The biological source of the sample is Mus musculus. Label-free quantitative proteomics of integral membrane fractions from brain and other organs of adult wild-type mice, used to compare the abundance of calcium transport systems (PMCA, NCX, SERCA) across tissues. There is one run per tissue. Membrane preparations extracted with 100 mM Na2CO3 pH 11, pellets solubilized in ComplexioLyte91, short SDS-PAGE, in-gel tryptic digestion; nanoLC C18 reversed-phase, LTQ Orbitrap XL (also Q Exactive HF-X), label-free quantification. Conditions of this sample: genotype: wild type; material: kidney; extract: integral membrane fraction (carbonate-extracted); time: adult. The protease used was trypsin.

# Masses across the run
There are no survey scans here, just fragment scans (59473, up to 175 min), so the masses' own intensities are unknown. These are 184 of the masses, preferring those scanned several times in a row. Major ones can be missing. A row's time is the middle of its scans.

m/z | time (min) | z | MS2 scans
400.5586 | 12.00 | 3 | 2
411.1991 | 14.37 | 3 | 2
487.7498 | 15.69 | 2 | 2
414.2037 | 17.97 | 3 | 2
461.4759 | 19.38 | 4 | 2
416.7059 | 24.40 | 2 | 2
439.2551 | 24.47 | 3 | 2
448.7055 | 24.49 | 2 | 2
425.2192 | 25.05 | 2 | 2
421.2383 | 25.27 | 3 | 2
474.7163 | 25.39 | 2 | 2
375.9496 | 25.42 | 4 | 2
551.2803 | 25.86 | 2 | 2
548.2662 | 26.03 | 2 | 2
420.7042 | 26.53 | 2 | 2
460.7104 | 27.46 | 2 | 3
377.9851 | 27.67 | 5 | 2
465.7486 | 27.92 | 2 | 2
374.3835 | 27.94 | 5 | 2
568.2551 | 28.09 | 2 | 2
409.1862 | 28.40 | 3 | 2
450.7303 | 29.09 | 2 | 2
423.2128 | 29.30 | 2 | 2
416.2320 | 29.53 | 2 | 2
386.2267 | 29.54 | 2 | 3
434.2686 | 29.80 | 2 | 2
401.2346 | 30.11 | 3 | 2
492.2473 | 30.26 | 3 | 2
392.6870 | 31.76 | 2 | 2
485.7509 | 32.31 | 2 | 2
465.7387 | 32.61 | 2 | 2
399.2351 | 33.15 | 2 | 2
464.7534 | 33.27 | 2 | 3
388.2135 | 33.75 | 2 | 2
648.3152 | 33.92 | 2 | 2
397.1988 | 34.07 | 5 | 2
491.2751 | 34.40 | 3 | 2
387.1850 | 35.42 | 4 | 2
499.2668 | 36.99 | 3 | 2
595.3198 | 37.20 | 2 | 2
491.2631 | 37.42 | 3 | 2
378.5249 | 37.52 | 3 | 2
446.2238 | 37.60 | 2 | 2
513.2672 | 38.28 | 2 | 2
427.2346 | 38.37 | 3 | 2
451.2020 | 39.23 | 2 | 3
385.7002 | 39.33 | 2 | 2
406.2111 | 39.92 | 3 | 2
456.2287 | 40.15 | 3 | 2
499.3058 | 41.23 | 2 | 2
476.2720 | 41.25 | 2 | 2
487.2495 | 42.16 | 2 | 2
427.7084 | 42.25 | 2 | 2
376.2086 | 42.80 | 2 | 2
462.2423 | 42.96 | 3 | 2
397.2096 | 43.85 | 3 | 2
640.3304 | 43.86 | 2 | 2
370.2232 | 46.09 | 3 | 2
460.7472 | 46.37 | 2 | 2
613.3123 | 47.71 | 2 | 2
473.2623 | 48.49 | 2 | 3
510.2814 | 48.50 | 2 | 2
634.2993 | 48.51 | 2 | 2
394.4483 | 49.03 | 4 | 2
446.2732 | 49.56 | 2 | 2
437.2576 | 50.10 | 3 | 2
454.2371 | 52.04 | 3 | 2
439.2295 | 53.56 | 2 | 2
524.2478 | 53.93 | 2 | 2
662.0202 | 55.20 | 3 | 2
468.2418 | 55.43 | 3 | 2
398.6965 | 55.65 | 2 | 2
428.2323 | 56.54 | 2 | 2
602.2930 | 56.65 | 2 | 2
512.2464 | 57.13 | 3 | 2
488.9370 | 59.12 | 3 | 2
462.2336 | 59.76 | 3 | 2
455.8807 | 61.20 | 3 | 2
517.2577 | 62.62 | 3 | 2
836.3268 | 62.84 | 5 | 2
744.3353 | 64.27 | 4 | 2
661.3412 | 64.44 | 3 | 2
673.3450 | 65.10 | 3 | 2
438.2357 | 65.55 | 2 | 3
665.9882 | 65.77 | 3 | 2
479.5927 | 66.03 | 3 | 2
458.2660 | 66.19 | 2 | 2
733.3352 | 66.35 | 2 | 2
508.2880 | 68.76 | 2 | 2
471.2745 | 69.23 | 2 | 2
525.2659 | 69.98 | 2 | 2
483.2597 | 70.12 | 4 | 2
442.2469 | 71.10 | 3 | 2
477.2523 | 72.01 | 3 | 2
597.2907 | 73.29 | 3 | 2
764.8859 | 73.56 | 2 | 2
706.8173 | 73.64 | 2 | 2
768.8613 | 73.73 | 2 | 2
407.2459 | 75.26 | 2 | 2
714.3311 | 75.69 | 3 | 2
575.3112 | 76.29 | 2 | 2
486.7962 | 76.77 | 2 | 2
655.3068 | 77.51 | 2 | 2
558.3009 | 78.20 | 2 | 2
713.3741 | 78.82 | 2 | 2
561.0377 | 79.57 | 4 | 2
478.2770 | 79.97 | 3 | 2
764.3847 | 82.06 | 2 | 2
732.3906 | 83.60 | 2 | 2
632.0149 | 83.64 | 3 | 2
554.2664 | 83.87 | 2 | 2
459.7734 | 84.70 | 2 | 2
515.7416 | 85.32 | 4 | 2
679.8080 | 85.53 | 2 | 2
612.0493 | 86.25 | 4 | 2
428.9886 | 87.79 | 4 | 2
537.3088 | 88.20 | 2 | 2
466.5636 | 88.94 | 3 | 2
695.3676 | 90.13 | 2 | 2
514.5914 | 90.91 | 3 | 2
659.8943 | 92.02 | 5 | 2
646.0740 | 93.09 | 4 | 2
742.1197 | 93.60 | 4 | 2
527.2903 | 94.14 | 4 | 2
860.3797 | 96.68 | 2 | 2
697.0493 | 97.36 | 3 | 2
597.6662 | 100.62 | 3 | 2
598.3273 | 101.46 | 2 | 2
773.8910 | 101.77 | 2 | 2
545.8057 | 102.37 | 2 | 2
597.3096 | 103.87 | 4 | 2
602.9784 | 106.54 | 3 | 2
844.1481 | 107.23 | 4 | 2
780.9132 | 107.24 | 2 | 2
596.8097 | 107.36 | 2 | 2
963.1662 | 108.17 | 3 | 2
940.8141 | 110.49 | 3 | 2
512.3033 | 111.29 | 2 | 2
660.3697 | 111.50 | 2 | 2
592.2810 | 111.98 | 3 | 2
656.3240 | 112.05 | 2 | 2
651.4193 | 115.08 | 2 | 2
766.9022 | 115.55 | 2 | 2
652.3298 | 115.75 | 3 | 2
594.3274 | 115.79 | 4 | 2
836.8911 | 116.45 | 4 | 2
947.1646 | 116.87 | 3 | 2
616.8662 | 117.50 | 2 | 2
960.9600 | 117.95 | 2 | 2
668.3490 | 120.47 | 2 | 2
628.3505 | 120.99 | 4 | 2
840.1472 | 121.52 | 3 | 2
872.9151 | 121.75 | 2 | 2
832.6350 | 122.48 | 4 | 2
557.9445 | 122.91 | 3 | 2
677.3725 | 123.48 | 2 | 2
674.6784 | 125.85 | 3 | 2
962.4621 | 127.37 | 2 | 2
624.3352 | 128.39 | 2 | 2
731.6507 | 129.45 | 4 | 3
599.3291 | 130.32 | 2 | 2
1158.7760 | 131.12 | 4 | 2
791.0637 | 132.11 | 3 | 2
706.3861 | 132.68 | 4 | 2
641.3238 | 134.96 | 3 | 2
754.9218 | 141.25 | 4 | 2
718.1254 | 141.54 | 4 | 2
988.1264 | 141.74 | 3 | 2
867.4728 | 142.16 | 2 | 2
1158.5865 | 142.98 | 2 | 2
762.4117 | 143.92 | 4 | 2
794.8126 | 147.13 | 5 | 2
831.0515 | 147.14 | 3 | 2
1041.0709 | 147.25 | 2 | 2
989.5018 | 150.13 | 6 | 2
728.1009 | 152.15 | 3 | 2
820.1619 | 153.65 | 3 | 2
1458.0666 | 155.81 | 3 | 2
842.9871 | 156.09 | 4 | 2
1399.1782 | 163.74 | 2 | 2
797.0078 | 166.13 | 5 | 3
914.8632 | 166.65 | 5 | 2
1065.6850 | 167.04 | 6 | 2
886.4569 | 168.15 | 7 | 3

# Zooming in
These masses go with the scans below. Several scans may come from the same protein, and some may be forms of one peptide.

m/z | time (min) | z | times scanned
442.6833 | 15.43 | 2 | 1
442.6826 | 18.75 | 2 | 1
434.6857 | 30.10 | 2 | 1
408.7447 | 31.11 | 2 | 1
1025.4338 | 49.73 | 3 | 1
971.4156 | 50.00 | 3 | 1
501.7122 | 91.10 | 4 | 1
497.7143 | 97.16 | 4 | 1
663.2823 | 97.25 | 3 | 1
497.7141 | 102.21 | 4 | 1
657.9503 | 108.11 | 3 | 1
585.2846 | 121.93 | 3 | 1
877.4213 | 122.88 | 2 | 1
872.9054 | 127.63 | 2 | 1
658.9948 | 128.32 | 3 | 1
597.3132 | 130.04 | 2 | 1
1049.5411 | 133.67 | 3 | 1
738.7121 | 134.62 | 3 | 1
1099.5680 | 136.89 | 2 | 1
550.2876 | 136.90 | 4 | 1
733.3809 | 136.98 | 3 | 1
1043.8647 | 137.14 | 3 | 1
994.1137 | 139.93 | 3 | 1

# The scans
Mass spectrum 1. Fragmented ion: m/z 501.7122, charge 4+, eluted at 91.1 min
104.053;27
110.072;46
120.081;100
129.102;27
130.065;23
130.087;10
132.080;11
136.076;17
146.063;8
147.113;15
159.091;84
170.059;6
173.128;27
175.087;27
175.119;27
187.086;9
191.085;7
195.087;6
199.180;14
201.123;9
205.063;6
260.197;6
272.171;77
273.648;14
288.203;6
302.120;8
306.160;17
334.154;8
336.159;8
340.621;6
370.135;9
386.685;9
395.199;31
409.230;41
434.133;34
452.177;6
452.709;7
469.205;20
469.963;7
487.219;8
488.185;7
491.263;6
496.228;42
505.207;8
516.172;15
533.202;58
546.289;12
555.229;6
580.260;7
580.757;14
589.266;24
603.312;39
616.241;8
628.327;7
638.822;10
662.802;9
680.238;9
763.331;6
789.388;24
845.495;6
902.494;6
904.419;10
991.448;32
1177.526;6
Assignment: M(+15.99)GDNVM(+15.99)FWSDWGHHPR (99%)
Explained peaks:
120.081: imm(F)
159.091: imm(W)
272.171: y(2)
533.202: b(5)
110.072: imm(H)
496.228: y(8)^2
409.230: y(3)
603.312: y(5)
434.133: b(4)
991.448: y(8)
395.199: y(6)^2
104.053: imm(M)
175.119: y(1)
589.266: y(9)^2
789.388: y(6)
469.205: b(5)-CH4SO
306.160: internal FW-CO
516.172: b(5)-NH3
273.648: y(4)^2
580.757: y(9)-NH3^2
546.289: y(4)
904.419: y(7)
386.685: y(6)-NH3^2
662.802: y(10)^2
680.238: b(6)
370.135: b(4)-CH4SO
505.207: a(5)
487.219: y(8)-H2O^2
334.154: internal FW
616.241: b(6)-CH4SO
580.260: y(9)-H2O^2
452.709: y(7)^2
205.063: b(2)
1177.526: y(9)
195.087: internal GH

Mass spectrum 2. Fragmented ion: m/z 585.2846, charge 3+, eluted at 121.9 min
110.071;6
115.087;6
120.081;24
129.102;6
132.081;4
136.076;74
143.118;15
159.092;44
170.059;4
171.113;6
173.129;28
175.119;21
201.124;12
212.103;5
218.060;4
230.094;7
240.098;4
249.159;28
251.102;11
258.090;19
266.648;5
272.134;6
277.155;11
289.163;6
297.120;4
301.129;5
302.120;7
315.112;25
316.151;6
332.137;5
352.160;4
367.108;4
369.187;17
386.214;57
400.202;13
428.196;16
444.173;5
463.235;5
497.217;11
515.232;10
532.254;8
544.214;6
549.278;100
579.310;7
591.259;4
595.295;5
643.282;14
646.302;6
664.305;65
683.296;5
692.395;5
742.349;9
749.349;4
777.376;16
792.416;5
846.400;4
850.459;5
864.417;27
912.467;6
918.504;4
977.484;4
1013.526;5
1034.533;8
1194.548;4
Assignment: IYWPC(+57.02)GLSIDYPNR (99%)
Explained peaks:
549.278: y(4)
136.076: imm(Y)
664.305: y(5)
386.214: y(3)
159.092: imm(W)
249.159: a(2)
173.129: internal LS-CO
864.417: y(7)
315.112: internal PC(+57.02)G
175.119: y(1)
258.090: internal PC(+57.02)
369.187: y(3)-NH3
777.376: y(6)
428.196: internal PC(+57.02)GL
143.118: internal GL-CO
201.124: internal LS
277.155: b(2)
515.232: internal PC(+57.02)GLS
532.254: y(4)-NH3
1034.533: y(9)
230.094: internal PC(+57.02)-CO
316.151: internal SID
171.113: internal GL
289.163: y(2)
646.302: y(11)^2
272.134: y(2)-NH3
212.103: internal PN
463.235: b(3)
1194.548: y(10)
218.060: internal C(+57.02)G
846.400: y(7)-H2O

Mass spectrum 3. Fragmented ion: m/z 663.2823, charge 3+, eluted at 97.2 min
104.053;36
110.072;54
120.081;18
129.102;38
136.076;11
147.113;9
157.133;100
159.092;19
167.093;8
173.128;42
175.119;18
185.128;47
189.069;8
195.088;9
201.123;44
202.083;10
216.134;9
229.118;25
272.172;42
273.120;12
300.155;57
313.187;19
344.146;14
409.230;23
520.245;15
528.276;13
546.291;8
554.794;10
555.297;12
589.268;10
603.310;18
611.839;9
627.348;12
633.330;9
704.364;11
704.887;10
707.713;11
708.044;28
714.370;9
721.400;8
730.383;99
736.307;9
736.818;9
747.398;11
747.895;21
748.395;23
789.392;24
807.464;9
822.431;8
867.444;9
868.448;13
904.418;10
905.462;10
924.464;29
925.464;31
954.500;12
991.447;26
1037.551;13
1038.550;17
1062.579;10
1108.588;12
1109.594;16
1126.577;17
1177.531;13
Compared with scan 1, the neutral mass is about 15.99 Da lighter. Shared peaks include scan 1's y(3), y(4), y(5), y(6), y(7), y(8), y(9) and y(9)^2. Shifted by that mass: that scan's b(2) to 189.069.
Assignment: MGDNVM(+15.99)FWSDWGHHPR (98%)
Explained peaks:
110.072: imm(H)
272.172: y(2)
104.053: imm(M)
991.447: y(8)
789.392: y(6)
409.230: y(3)
159.092: imm(W)
603.310: y(5)
120.081: imm(F)
175.119: y(1)
1177.531: y(9)
528.276: y(4)-H2O
904.418: y(7)
589.268: y(9)^2
189.069: b(2)
546.291: y(4)

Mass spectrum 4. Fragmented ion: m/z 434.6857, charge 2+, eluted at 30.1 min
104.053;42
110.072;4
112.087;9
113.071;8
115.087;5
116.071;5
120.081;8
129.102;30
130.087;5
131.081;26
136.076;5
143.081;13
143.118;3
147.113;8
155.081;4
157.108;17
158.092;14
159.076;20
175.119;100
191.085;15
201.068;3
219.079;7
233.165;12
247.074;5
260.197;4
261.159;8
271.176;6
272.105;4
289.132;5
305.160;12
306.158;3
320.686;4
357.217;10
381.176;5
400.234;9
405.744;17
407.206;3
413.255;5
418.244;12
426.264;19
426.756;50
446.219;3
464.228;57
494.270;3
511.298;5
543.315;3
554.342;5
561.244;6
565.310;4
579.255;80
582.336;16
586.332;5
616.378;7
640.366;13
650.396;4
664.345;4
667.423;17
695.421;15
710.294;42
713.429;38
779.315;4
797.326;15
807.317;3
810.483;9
Assignment: ASMDGTMR (99%)
Explained peaks:
175.119: y(1)
579.255: y(5)
464.228: y(4)
104.053: imm(M)
710.294: y(6)
131.081: a(2)
159.076: b(2)
157.108: y(1)-H2O
191.085: internal SM-CO
797.326: y(7)
158.092: y(1)-NH3
112.087: imm(R-NH3)
219.079: internal SM
561.244: y(5)-H2O
289.132: y(2)-NH3
247.074: internal MD
272.105: b(3)-H2O
779.315: y(7)-H2O
201.068: internal SM-H2O
306.158: y(2)
407.206: y(3)
446.219: y(4)-H2O

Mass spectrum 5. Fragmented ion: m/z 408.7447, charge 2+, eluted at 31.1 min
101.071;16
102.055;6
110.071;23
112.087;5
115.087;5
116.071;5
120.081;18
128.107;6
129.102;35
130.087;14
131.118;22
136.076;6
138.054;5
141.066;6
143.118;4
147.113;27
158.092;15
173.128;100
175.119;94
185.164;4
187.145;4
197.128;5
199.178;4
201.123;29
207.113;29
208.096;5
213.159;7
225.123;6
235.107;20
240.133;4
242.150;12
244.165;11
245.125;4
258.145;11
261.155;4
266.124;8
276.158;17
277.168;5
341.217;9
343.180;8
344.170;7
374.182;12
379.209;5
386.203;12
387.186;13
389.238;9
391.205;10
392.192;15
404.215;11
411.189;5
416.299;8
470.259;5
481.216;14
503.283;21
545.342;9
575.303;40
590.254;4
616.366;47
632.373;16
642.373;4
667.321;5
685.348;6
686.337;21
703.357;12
Assignment: TVIVQEK (99%)
Explained peaks:
173.128: a(2)
616.366: y(5)
129.102: y(1)-H2O
201.123: b(2)
147.113: y(1)
503.283: y(4)
276.158: y(2)
101.071: imm(Q)
130.087: y(1)-NH3
387.186: y(3)-NH3
386.203: y(3)-H2O
404.215: y(3)
258.145: y(2)-H2O
341.217: internal IVQ
102.055: imm(E)
470.259: internal IVQE
Likely also present: HQTNISELKR [z=3] - y(1) 175.119, b(2) 266.124, y(3) 416.299, b(4) 481.216, y(4) 545.342, y(5) 632.373

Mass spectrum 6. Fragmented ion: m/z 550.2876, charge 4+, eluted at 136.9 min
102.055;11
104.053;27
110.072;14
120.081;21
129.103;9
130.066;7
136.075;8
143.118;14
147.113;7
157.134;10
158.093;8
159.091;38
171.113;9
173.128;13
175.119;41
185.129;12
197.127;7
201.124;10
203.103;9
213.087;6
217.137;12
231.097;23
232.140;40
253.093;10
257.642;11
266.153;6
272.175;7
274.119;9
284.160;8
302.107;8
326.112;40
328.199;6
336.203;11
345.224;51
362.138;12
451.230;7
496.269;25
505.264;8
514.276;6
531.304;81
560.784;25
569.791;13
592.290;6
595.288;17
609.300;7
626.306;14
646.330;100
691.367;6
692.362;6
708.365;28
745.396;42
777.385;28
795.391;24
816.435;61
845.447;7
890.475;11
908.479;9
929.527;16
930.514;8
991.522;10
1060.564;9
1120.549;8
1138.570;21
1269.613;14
Assignment: VVHDSGLSLTEMIAVDWIGR (99%)
Explained peaks:
646.330: y(5)
531.304: y(4)
816.435: y(7)
345.224: y(3)
745.396: y(6)
175.119: y(1)
232.140: y(2)
159.091: imm(W)
708.365: b(7)
777.385: b(8)-H2O
104.053: imm(M)
560.784: b(11)-H2O^2
496.269: b(10)-H2O^2
795.391: b(8)
231.097: internal TE
1138.570: b(11)
595.288: b(6)
929.527: y(8)
1269.613: b(12)
626.306: b(12)-H2O^2
143.118: internal GL-CO
110.072: imm(H)
569.791: b(11)^2
173.128: internal LS-CO
362.138: internal TEM
185.129: internal IA
336.203: b(3)
102.055: imm(E)
257.642: y(4)-NH3^2
890.475: b(9)-H2O
201.124: internal LS
991.522: b(10)-H2O
253.093: internal HD
157.134: internal IA-CO
908.479: b(9)
1060.564: y(9)
203.103: internal TE-CO
171.113: internal GL
1120.549: b(11)-H2O
505.264: b(10)^2
158.093: y(1)-NH3
451.230: b(4)
213.087: internal TE-H2O
328.199: y(3)-NH3
266.153: y(4)^2
514.276: y(4)-NH3

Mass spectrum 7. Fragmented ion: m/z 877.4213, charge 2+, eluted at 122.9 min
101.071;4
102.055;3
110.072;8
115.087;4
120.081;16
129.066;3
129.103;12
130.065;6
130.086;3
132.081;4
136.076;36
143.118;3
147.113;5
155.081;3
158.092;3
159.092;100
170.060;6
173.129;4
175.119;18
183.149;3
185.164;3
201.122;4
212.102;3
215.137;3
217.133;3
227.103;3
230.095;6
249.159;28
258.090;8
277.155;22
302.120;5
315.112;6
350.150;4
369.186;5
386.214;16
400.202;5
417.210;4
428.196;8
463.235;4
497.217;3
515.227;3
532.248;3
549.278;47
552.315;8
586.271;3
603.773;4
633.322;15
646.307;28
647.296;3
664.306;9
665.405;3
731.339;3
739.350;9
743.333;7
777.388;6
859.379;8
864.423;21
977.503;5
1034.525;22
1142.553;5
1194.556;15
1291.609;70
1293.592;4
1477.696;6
The same neutral mass as scan 2, at another charge. Shared peaks include scan 2's y(3), y(4), y(5), y(6), y(7), y(9), y(10) and y(11)^2.
Assignment: IYWPC(+57.02)GLSIDYPNR (99%)
Explained peaks:
159.092: imm(W)
1291.609: y(11)
549.278: y(4)
136.076: imm(Y)
646.307: y(11)^2
249.159: a(2)
277.155: b(2)
1034.525: y(9)
864.423: y(7)
175.119: y(1)
386.214: y(3)
1194.556: y(10)
664.306: y(5)
739.350: y(12)^2
428.196: internal PC(+57.02)GL
258.090: internal PC(+57.02)
230.095: internal PC(+57.02)-CO
1477.696: y(12)
315.112: internal PC(+57.02)G
777.388: y(6)
977.503: y(8)
369.186: y(3)-NH3
201.122: internal LS
350.150: internal YW
463.235: b(3)
173.129: internal LS-CO
515.227: internal PC(+57.02)GLS
158.092: y(1)-NH3
532.248: y(4)-NH3
212.102: internal PN

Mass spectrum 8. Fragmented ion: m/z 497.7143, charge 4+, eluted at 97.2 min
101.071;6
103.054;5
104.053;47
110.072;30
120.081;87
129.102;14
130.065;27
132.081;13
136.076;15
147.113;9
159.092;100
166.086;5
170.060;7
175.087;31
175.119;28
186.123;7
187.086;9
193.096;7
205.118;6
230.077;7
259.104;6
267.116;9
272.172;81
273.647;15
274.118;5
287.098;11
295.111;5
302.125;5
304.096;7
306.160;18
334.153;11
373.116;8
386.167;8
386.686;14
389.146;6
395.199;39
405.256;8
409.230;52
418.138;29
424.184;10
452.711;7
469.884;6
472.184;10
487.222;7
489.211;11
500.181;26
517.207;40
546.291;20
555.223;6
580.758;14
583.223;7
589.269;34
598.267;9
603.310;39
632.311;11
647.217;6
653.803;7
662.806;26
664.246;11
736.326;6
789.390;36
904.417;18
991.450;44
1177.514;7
The same neutral mass as scan 3, at another charge and at about the same time. Recurring here: that scan's y(3), y(4), y(5), y(6), y(7), y(8), y(9) and y(9)^2.
Assignment: MGDNVM(+15.99)FWSDWGHHPR (99%)
Explained peaks:
159.092: imm(W)
120.081: imm(F)
272.172: y(2)
409.230: y(3)
104.053: imm(M)
991.450: y(8)
517.207: b(5)
395.199: y(6)^2
603.310: y(5)
789.390: y(6)
589.269: y(9)^2
110.072: imm(H)
418.138: b(4)
175.119: y(1)
662.806: y(10)^2
500.181: b(5)-NH3
546.291: y(4)
904.417: y(7)
306.160: internal FW-CO
273.647: y(4)^2
386.686: y(6)-NH3^2
580.758: y(9)-NH3^2
334.153: internal FW
489.211: a(5)
664.246: b(6)
287.098: internal GDN
267.116: internal M(+15.99)F-CO
386.167: internal GDNV
452.711: y(7)^2
487.222: y(8)-H2O^2
653.803: y(10)-H2O^2
230.077: internal DN
1177.514: y(9)
304.096: b(3)
389.146: internal WSD
205.118: y(3)^2
647.217: b(6)-NH3
736.326: y(11)^2
274.118: internal WS
295.111: internal M(+15.99)F

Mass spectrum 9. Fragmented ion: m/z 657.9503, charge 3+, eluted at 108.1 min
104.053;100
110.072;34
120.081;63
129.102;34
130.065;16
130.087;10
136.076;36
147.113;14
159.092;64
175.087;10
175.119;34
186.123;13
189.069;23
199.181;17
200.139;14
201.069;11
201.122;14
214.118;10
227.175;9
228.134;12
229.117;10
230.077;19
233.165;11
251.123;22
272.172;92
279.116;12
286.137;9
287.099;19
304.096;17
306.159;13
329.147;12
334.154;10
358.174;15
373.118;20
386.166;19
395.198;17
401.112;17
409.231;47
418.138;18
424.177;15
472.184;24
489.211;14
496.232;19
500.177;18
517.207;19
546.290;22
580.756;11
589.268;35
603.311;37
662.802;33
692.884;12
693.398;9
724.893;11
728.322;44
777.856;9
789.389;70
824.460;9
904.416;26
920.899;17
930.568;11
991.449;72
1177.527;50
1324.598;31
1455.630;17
Compared with scan 3, the neutral mass is about 16.00 Da lighter. Shared peaks include that scan's y(3), y(4), y(5), y(6), y(7), y(8), y(9) and y(9)^2.
Assignment: MGDNVMFWSDWGHHPR (99%)
Explained peaks:
104.053: imm(M)
272.172: y(2)
991.449: y(8)
789.389: y(6)
159.092: imm(W)
120.081: imm(F)
1177.527: y(9)
409.231: y(3)
728.322: y(11)^2
603.311: y(5)
589.268: y(9)^2
175.119: y(1)
110.072: imm(H)
662.802: y(10)^2
1324.598: y(10)
904.416: y(7)
189.069: b(2)
251.123: internal MF-CO
546.290: y(4)
287.099: internal GDN
230.077: internal DN
496.232: y(8)^2
386.166: internal GDNV
517.207: b(5)
418.138: b(4)
500.177: b(5)-NH3
1455.630: y(11)
401.112: b(4)-NH3
304.096: b(3)
920.899: y(15)^2
395.198: y(6)^2
489.211: a(5)
186.123: internal NV-CO
306.159: internal FW-CO
329.147: internal DNV
279.116: internal MF
580.756: y(9)-NH3^2
334.154: internal FW
214.118: internal NV
777.856: y(12)^2

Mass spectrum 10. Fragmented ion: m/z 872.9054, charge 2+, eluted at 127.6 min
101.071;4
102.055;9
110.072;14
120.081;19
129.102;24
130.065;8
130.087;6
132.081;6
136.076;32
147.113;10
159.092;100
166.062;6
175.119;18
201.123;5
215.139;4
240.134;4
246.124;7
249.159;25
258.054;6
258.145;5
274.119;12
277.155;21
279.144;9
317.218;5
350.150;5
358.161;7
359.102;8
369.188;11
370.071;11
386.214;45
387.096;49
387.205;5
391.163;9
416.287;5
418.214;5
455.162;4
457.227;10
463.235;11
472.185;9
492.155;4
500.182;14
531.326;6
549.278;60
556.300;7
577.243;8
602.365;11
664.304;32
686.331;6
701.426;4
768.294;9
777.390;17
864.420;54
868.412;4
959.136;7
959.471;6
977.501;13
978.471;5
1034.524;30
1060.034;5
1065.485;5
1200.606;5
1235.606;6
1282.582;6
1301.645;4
Compared with scan 7, the neutral mass is about 9.03 Da lighter. Recurring here: that scan's y(1), y(3), y(4), y(5), y(6), y(7), y(8) and y(9). Shifted by that mass: scan 7's y(11) to 1282.582.
Assignment: IYWPC(+47.98)GLSIDYPNR (85%)
Explained peaks:
159.092: imm(W)
549.278: y(4)
864.420: y(7)
386.214: y(3)
136.076: imm(Y)
664.304: y(5)
1034.524: y(9)
249.159: a(2)
277.155: b(2)
175.119: y(1)
777.390: y(6)
977.501: y(8)
463.235: b(3)
369.188: y(3)-NH3
768.294: b(6)
1282.582: y(11)
258.145: internal GLS
350.150: internal YW
201.123: internal LS
492.155: internal WPC(+47.98)G
240.134: internal GLS-H2O

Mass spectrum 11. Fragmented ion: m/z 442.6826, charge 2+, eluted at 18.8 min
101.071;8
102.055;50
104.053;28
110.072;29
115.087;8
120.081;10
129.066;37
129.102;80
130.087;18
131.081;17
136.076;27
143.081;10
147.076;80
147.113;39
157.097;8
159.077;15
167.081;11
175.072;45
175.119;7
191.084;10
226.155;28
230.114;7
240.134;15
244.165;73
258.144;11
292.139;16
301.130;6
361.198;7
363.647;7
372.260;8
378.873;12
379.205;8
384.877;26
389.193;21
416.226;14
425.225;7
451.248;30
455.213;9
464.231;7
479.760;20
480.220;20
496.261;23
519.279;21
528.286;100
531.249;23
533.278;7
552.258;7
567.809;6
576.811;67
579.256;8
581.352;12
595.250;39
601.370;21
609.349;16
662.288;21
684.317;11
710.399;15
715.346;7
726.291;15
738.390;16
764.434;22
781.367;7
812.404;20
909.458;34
Compared with scan 4, the neutral mass is about 15.99 Da heavier. Recurring here: that scan's b(2) and y(1). Shifted by that mass: scan 4's y(4) to 480.220, y(5) to 595.250, y(6) to 726.291.
Assignment: ASMDGTM(+15.99)R (80%); alternatively ASM(+15.99)DGTMR (10%)
Explained peaks, assuming the first:
595.250: y(5)
104.053: imm(M)
531.249: y(5)-CH4SO
662.288: y(6)-CH4SO
480.220: y(4)
131.081: a(2)
726.291: y(6)
159.077: b(2)
416.226: y(4)-CH4SO
363.647: y(6)^2
175.119: y(1)

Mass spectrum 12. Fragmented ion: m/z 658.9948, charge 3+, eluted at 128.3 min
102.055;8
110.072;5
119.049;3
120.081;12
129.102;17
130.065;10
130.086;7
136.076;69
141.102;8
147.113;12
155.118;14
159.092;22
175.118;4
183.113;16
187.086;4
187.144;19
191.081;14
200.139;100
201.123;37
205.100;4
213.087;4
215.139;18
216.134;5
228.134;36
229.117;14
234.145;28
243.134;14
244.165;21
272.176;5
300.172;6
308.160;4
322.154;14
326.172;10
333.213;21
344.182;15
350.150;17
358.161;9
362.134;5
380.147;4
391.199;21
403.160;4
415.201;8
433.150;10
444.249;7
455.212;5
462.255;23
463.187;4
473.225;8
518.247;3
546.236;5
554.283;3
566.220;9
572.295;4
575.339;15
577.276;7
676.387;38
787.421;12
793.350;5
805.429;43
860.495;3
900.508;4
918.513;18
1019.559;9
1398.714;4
Assignment: NIYWTDYTLETIEVSK (99%)
Explained peaks:
200.139: a(2)
136.076: imm(Y)
805.429: y(7)
676.387: y(6)
201.123: internal EV-CO
228.134: b(2)
234.145: y(2)
462.255: y(4)
159.092: imm(W)
391.199: b(3)
333.213: y(3)
187.144: internal TL-CO
918.513: y(8)
215.139: internal TL
350.150: internal YW
129.102: y(1)-H2O
344.182: internal TLE
575.339: y(5)
322.154: internal YW-CO
243.134: internal LE
229.117: internal EV
147.113: y(1)
787.421: y(7)-H2O
326.172: internal TLE-H2O
1019.559: y(9)
566.220: internal YWTD
102.055: imm(E)
473.225: internal ETIE
577.276: b(4)
444.249: y(4)-H2O
130.086: y(1)-NH3
793.350: b(6)
216.134: y(2)-H2O
362.134: internal TDY-H2O
403.160: internal WTD
380.147: internal TDY
900.508: y(8)-H2O

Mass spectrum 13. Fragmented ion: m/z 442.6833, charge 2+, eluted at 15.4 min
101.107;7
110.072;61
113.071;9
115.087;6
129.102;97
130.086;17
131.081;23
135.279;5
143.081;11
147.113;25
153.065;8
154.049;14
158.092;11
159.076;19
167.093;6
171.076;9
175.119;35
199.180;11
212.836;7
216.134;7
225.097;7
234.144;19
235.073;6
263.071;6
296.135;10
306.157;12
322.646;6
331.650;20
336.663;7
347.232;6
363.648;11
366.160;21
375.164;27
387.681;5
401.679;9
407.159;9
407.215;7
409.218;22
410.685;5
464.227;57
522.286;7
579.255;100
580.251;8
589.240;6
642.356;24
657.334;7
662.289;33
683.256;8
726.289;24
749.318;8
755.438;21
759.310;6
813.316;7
Compared with scan 4, this peptide measures about 16.00 Da heavier. Recurring here: that scan's b(2), y(1), y(2), y(4) and y(5). Moved by the same mass: that scan's y(6) to 726.289, y(7) to 813.316.
Assignment: ASM(+15.99)DGTMR (99%)
Explained peaks:
579.255: y(5)
464.227: y(4)
175.119: y(1)
662.289: y(6)-CH4SO
375.164: y(7)-CH4SO^2
726.289: y(6)
131.081: a(2)
331.650: y(6)-CH4SO^2
159.076: b(2)
306.157: y(2)
363.648: y(6)^2
158.092: y(1)-NH3
407.159: y(7)^2
749.318: y(7)-CH4SO
813.316: y(7)
410.685: parent-CH4SO^2

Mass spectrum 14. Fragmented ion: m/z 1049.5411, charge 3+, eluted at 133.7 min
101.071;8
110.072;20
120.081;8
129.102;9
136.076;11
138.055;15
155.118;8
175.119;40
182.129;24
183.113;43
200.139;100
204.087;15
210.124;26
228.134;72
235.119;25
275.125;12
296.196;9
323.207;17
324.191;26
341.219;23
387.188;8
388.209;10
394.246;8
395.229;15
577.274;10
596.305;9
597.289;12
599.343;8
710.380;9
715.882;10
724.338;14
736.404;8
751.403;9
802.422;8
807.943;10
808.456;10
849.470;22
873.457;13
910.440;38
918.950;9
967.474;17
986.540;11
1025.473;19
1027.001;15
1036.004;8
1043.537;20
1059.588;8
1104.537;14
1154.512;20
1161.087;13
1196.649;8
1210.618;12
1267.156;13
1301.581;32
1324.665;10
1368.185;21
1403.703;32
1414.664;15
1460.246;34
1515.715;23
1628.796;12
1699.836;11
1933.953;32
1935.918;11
Assignment: QVIASDLVLHHPHALTLFEDSVFWTDR (99%)
Explained peaks:
200.139: a(2)
228.134: b(2)
175.119: y(1)
910.440: y(7)
1460.246: y(25)^2
1403.703: y(24)^2
1933.953: y(16)
1301.581: y(10)
324.191: b(3)-NH3
210.124: b(2)-H2O
235.119: internal HP
341.219: b(3)
1515.715: y(12)
1368.185: y(23)^2
1043.537: parent-H2O^3
110.072: imm(H)
1154.512: y(9)
1025.473: y(8)
967.474: y(16)^2
323.207: b(3)-H2O
395.229: b(4)-NH3
1414.664: y(11)
1027.001: y(17)-H2O^2
724.338: y(5)
1104.537: y(18)^2
1267.156: y(21)^2
1161.087: y(19)^2
1628.796: y(13)
597.289: b(6)-NH3
1210.618: y(20)^2
275.125: internal HH
1699.836: y(14)
388.209: internal LHH
1324.665: y(22)^2
715.882: b(13)-NH3^2
808.456: b(8)-H2O
577.274: y(4)
807.943: b(15)-NH3^2
918.950: y(15)^2
596.305: b(6)-H2O
751.403: b(14)-NH3^2
101.071: a(1)
387.188: internal IASD
1196.649: b(11)-NH3
1036.004: y(17)^2
1059.588: b(10)-NH3
120.081: imm(F)
394.246: b(4)-H2O

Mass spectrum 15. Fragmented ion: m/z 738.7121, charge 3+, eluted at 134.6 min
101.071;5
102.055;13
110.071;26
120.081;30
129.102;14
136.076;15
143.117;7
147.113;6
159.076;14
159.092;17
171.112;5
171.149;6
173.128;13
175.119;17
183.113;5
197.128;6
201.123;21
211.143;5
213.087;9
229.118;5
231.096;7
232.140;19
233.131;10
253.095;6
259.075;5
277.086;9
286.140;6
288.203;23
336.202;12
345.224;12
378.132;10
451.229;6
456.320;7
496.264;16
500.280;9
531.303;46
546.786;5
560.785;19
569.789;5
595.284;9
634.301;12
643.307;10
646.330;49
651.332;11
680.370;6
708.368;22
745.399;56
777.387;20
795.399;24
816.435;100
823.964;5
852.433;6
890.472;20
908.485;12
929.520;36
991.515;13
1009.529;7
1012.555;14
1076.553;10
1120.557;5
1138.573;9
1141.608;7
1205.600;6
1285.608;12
Relative to scan 6, the neutral mass is about 15.99 Da heavier. Shared peaks include scan 6's y(1), y(2), y(3), y(4), y(5), y(6), y(7) and y(8). Moved by the same mass: scan 6's b(12) to 1285.608, y(9) to 1076.553.
Assignment: VVHDSGLSLTEM(+15.99)IAVDWIGR (99%)
Explained peaks:
816.435: y(7)
745.399: y(6)
646.330: y(5)
531.303: y(4)
929.520: y(8)
110.071: imm(H)
795.399: b(8)
708.368: b(7)
201.123: internal LS
890.472: b(9)-H2O
777.387: b(8)-H2O
232.140: y(2)
560.785: b(11)-H2O^2
175.119: y(1)
159.092: imm(W)
496.264: b(10)-H2O^2
1012.555: y(9)-CH4SO
102.055: imm(E)
173.128: internal LS-CO
991.515: b(10)-H2O
634.301: b(12)-H2O^2
1285.608: b(12)
336.202: b(3)
345.224: y(3)
908.485: b(9)
643.307: b(12)^2
1076.553: y(9)
378.132: internal TEM(+15.99)
277.086: internal EM(+15.99)
1138.573: b(11)
213.087: internal TE-H2O
595.284: b(6)
1009.529: b(10)
231.096: internal TE
143.117: internal GL-CO
253.095: internal HD
1205.600: y(10)
451.229: b(4)
680.370: a(7)
171.149: a(2)
286.140: internal AVD
1120.557: b(11)-H2O
183.113: internal LS-H2O
171.112: internal GL
569.789: b(11)^2
259.075: internal EM(+15.99)-H2O

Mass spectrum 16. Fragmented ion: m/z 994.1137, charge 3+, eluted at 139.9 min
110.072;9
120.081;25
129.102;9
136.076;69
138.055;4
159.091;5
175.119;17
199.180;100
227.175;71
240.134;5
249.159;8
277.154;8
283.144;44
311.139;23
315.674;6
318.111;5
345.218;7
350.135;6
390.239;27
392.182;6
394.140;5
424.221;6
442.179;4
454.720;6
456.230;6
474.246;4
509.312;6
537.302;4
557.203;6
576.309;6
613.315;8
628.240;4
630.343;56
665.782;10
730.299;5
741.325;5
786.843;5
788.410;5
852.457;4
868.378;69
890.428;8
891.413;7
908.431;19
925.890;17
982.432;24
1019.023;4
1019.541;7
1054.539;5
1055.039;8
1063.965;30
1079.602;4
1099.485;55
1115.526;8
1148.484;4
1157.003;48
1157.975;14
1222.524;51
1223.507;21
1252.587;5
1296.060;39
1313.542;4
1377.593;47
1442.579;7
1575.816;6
Assignment: LIYFMDAYLDYIEFC(+57.02)DYDGQNRR (99%)
Explained peaks:
199.180: a(2)
227.175: b(2)
136.076: imm(Y)
868.378: y(13)^2
630.343: y(5)
1099.485: y(17)^2
1222.524: y(19)^2
1157.003: y(18)^2
1377.593: y(21)^2
283.144: internal YF-CO
1296.060: y(20)^2
1063.965: y(16)^2
390.239: b(3)
120.081: imm(F)
982.432: y(15)^2
311.139: internal YF
908.431: y(7)
175.119: y(1)
925.890: y(14)^2
665.782: y(10)^2
890.428: y(7)-H2O
613.315: y(5)-NH3
249.159: internal IY-CO
277.154: internal IY
891.413: y(7)-NH3
1442.579: y(11)-NH3
509.312: a(4)
557.203: internal YFMD
454.720: y(7)^2
456.230: internal GQNR
350.135: internal DAY
424.221: internal IYF
392.182: internal YLD
315.674: y(5)^2
394.140: internal FMD
318.111: internal MDA
730.299: y(11)^2
786.843: y(12)^2
1148.484: y(18)-NH3^2
1313.542: y(10)-NH3
442.179: internal YFM
537.302: b(4)

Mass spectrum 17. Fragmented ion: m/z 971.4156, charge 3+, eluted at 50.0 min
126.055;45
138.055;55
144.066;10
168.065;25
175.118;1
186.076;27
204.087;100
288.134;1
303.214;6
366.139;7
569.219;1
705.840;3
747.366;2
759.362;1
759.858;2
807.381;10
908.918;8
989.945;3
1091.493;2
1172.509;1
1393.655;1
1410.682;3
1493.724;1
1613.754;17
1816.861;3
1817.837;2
Assignment: TWSAFQN(+1501.56)GTDKR (90%)
Explained peaks:
204.087: oxonium HexNAc
138.055: oxonium HexNAc fragment
186.076: oxonium HexNAc-H2O
168.065: oxonium HexNAc-2H2O
1613.754: Y1
807.381: Y1^2
144.066: oxonium HexNAc fragment
908.918: Y2^2
366.139: oxonium HexHexNAc
303.214: y(2)
1816.861: Y2
705.840: Y0^2
989.945: Y3^2
1410.682: Y0
288.134: b(2)
175.118: y(1)

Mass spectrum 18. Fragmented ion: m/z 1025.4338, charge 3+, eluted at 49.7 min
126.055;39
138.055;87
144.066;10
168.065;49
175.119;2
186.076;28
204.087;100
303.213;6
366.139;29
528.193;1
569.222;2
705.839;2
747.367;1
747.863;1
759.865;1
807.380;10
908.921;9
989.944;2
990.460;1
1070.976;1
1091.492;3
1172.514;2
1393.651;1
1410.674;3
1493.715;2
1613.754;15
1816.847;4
Assignment: no confident match

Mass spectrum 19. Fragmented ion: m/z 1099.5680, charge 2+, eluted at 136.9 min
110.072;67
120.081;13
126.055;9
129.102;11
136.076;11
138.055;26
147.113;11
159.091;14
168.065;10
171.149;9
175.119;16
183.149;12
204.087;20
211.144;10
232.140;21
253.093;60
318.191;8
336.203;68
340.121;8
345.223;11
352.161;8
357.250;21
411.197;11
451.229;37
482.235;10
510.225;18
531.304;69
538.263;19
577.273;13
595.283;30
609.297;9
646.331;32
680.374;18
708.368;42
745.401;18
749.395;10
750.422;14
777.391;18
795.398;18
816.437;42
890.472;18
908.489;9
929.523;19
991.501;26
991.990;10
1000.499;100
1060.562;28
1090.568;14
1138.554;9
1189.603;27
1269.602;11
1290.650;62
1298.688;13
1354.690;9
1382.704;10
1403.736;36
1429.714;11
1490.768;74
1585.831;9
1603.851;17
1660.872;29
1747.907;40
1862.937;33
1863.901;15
The same neutral mass as scan 6, in a different charge state and at about the same time. The peaks in common include scan 6's y(2), y(3), y(4), y(5), y(6), y(7), y(8) and y(9).
Assignment: VVHDSGLSLTEMIAVDWIGR (99%)
Explained peaks:
1000.499: y(18)^2
1490.768: y(13)
531.304: y(4)
336.203: b(3)
110.072: imm(H)
1290.650: y(11)
253.093: internal HD
816.437: y(7)
708.368: b(7)
1747.907: y(16)
451.229: b(4)
1403.736: y(12)
1862.937: y(17)
646.331: y(5)
595.283: b(6)
1660.872: y(15)
1060.562: y(9)
1189.603: y(10)
991.501: y(18)-H2O^2
232.140: y(2)
929.523: y(8)
538.263: b(5)
777.391: b(8)-H2O
795.398: b(8)
680.374: a(7)
890.472: b(9)-H2O
745.401: y(6)
1603.851: y(14)
175.119: y(1)
1090.568: parent-H2O^2
159.091: imm(W)
577.273: b(6)-H2O
345.223: y(3)
1382.704: b(13)
991.990: y(18)-NH3^2
171.149: a(2)
908.489: b(9)
1585.831: y(14)-H2O
318.191: b(3)-H2O
352.161: internal VHD

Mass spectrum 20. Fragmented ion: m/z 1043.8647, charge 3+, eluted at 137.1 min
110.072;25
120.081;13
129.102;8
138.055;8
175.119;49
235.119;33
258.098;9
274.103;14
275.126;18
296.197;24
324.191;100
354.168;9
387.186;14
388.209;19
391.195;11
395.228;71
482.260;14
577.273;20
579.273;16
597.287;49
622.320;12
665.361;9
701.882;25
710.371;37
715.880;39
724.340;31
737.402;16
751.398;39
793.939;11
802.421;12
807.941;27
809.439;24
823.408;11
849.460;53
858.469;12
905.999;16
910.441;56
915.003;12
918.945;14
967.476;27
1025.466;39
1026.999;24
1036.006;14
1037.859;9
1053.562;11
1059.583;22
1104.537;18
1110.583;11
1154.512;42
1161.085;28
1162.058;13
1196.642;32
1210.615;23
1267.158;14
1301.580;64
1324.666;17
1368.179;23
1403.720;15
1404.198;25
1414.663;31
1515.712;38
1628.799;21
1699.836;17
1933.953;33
Compared with scan 14, the neutral mass is about 17.03 Da lighter. The peaks in common include scan 14's y(16)^2, y(17)^2, y(18)^2, y(19)^2, y(20)^2, y(21)^2, y(22)^2 and y(23)^2. Shifted by that mass: scan 14's b(3) to 324.191.
Assignment: (-17.03)-QVIASDLVLHHPHALTLFEDSVFWTDR (99%)
Explained peaks:
324.191: b(3)
395.228: b(4)
1301.580: y(10)
910.441: y(7)
849.460: b(16)-H2O^2
175.119: y(1)
597.287: b(6)
1154.512: y(9)
715.880: b(13)^2
751.398: b(14)^2
1025.466: y(8)
1515.712: y(12)
710.371: b(7)
235.119: internal HP
1933.953: y(16)
1196.642: b(11)
724.340: y(5)
1414.663: y(11)
1161.085: y(19)^2
807.941: b(15)^2
967.476: y(16)^2
110.072: imm(H)
296.197: a(3)
809.439: b(8)
1026.999: y(17)-H2O^2
1210.615: y(20)^2
1368.179: y(23)^2
1059.583: b(10)
1628.799: y(13)
577.273: y(4)
388.209: internal LHH
275.126: internal HH
1104.537: y(18)^2
1699.836: y(14)
1324.666: y(22)^2
905.999: b(17)-H2O^2
579.273: b(6)-H2O
918.945: y(15)^2
1036.006: y(17)^2
387.186: internal IASD
482.260: b(5)
274.103: internal ASD
1267.158: y(21)^2
120.081: imm(F)
858.469: b(16)^2
915.003: b(17)^2
391.195: y(3)
823.408: y(6)
1110.583: b(20)^2
1037.859: parent-H2O^3

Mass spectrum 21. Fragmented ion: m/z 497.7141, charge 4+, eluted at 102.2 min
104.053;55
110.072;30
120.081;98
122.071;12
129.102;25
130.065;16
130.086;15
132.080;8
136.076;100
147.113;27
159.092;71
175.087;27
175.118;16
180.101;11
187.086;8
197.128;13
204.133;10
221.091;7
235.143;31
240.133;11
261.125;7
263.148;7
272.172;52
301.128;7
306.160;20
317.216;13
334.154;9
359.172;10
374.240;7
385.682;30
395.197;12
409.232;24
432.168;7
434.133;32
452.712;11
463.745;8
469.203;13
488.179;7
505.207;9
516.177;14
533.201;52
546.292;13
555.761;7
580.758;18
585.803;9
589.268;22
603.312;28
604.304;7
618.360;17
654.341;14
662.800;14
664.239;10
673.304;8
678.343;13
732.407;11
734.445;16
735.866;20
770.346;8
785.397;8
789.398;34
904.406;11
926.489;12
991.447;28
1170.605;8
Same precursor as scan 8, but 5 min later. A modification may sit on another residue here, which would move the fragments between the two sites. Shared peaks include scan 8's y(5), y(6), y(6)^2, y(7), y(7)^2, y(8), y(9)^2 and y(10)^2.
Assignment: M(+15.99)GDNVMFWSDWGHHPR (98%)
Explained peaks:
120.081: imm(F)
159.092: imm(W)
104.053: imm(M)
533.201: b(5)
272.172: y(2)
789.398: y(6)
434.133: b(4)
110.072: imm(H)
991.447: y(8)
603.312: y(5)
409.232: y(3)
589.268: y(9)^2
306.160: internal FW-CO
580.758: y(9)-NH3^2
175.118: y(1)
662.800: y(10)^2
516.177: b(5)-NH3
469.203: b(5)-CH4SO
546.292: y(4)
395.197: y(6)^2
904.406: y(7)
452.712: y(7)^2
664.239: b(6)
505.207: a(5)
334.154: internal FW

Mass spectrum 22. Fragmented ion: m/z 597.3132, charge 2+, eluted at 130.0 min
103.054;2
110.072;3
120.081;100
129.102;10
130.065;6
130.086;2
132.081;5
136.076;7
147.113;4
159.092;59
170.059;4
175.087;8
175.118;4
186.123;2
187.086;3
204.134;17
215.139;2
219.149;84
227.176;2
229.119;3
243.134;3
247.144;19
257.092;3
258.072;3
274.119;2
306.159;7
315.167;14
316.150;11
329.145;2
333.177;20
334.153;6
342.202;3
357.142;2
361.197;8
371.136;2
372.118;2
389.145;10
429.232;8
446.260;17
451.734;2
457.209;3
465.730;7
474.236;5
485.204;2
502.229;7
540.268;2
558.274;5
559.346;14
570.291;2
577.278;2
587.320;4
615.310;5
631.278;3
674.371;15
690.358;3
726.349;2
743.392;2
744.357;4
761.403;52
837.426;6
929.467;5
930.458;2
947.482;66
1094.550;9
Assignment: VFWSDLLEGK (99%)
Explained peaks:
120.081: imm(F)
219.149: a(2)
947.482: y(8)
159.092: imm(W)
761.403: y(7)
333.177: y(3)
247.144: b(2)
204.134: y(2)
446.260: y(4)
674.371: y(6)
559.346: y(5)
315.167: y(3)-H2O
316.150: y(3)-NH3
389.145: internal WSD
129.102: y(1)-H2O
1094.550: y(9)
429.232: y(4)-NH3
306.159: internal FW-CO
502.229: internal WSDL
465.730: y(8)-NH3^2
334.153: internal FW
929.467: y(8)-H2O
147.113: y(1)
342.202: internal DLL
243.134: internal LE
229.119: internal DL
274.119: internal WS
186.123: y(2)-H2O
130.086: y(1)-NH3
930.458: y(8)-NH3
215.139: internal LE-CO
371.136: internal WSD-H2O
227.176: internal LL
743.392: y(7)-H2O

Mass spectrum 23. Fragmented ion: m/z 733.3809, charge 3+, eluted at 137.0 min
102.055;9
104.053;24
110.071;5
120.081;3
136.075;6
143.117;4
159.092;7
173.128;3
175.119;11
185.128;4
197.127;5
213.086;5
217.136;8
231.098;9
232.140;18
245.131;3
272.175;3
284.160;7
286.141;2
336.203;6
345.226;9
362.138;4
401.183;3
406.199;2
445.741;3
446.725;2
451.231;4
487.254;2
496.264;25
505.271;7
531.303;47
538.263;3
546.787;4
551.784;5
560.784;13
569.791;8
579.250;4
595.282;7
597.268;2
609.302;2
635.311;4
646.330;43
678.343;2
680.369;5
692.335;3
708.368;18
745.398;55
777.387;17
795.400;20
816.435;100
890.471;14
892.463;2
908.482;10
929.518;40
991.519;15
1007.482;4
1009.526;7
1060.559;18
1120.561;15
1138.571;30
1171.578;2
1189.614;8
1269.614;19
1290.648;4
Same neutral mass as scan 6, in a different charge state and at about the same time. Recurring here: that scan's y(2), y(3), y(4), y(5), y(6), y(7), y(8) and y(9).
Assignment: VVHDSGLSLTEMIAVDWIGR (99%)
Explained peaks:
816.435: y(7)
745.398: y(6)
531.303: y(4)
646.330: y(5)
929.518: y(8)
1138.571: b(11)
496.264: b(10)-H2O^2
104.053: imm(M)
795.400: b(8)
1269.614: b(12)
708.368: b(7)
1060.559: y(9)
232.140: y(2)
777.387: b(8)-H2O
991.519: b(10)-H2O
1120.561: b(11)-H2O
890.471: b(9)-H2O
560.784: b(11)-H2O^2
175.119: y(1)
908.482: b(9)
231.098: internal TE
102.055: imm(E)
345.226: y(3)
569.791: b(11)^2
217.136: internal MI-CO
1009.526: b(10)
159.092: imm(W)
505.271: b(10)^2
595.282: b(6)
336.203: b(3)
213.086: internal TE-H2O
680.369: a(7)
110.071: imm(H)
635.311: b(12)^2
185.128: internal IA
362.138: internal TEM
451.231: b(4)
1290.648: y(11)
401.183: internal VDW
245.131: internal MI
445.741: b(9)-H2O^2
538.263: b(5)
286.141: internal AVD

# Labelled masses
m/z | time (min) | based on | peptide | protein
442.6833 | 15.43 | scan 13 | ASM(+15.99)DGTMR | Lrp2
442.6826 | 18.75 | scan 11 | ASMDGTM(+15.99)R (site uncertain) | Lrp2
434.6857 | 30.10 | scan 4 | ASMDGTMR | Lrp2
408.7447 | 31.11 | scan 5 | TVIVQEK | Lrp2
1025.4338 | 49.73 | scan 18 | unassigned | -
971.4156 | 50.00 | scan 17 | TWSAFQN(+1501.56)GTDKR | Lrp2
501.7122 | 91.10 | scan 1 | M(+15.99)GDNVM(+15.99)FWSDWGHHPR | Lrp2
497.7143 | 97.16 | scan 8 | MGDNVM(+15.99)FWSDWGHHPR | Lrp2
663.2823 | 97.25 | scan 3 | MGDNVM(+15.99)FWSDWGHHPR | Lrp2
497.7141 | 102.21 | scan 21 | M(+15.99)GDNVMFWSDWGHHPR | Lrp2
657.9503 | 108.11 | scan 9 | MGDNVMFWSDWGHHPR | Lrp2
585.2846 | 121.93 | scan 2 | IYWPC(+57.02)GLSIDYPNR | Lrp2
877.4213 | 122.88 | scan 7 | IYWPC(+57.02)GLSIDYPNR | Lrp2
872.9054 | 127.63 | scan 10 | IYWPC(+47.98)GLSIDYPNR | Lrp2
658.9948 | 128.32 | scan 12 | NIYWTDYTLETIEVSK | Lrp2
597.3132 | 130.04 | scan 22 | VFWSDLLEGK | Lrp2
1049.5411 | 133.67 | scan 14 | QVIASDLVLHHPHALTLFEDSVFWTDR | Lrp2
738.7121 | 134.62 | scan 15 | VVHDSGLSLTEM(+15.99)IAVDWIGR | Lrp2
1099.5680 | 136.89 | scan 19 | VVHDSGLSLTEMIAVDWIGR | Lrp2
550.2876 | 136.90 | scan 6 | VVHDSGLSLTEMIAVDWIGR | Lrp2
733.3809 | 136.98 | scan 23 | VVHDSGLSLTEMIAVDWIGR | Lrp2
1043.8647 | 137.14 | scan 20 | (-17.03)-QVIASDLVLHHPHALTLFEDSVFWTDR | Lrp2
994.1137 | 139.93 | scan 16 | LIYFMDAYLDYIEFC(+57.02)DYDGQNRR | Lrp2

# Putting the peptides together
- Scans 1, 2, 3, 4, 5, 6, 7, 8, 9, 10, 11, 12, 13, 14, 15, 16, 17, 19, 20, 21, 22 and 23: 10 peptides of Low-density lipoprotein receptor-related protein 2 (Lrp2, A2ARV4). These scans cover residues 1481-1538, 1564-1579 and 1583-1661 of its 4660 residues.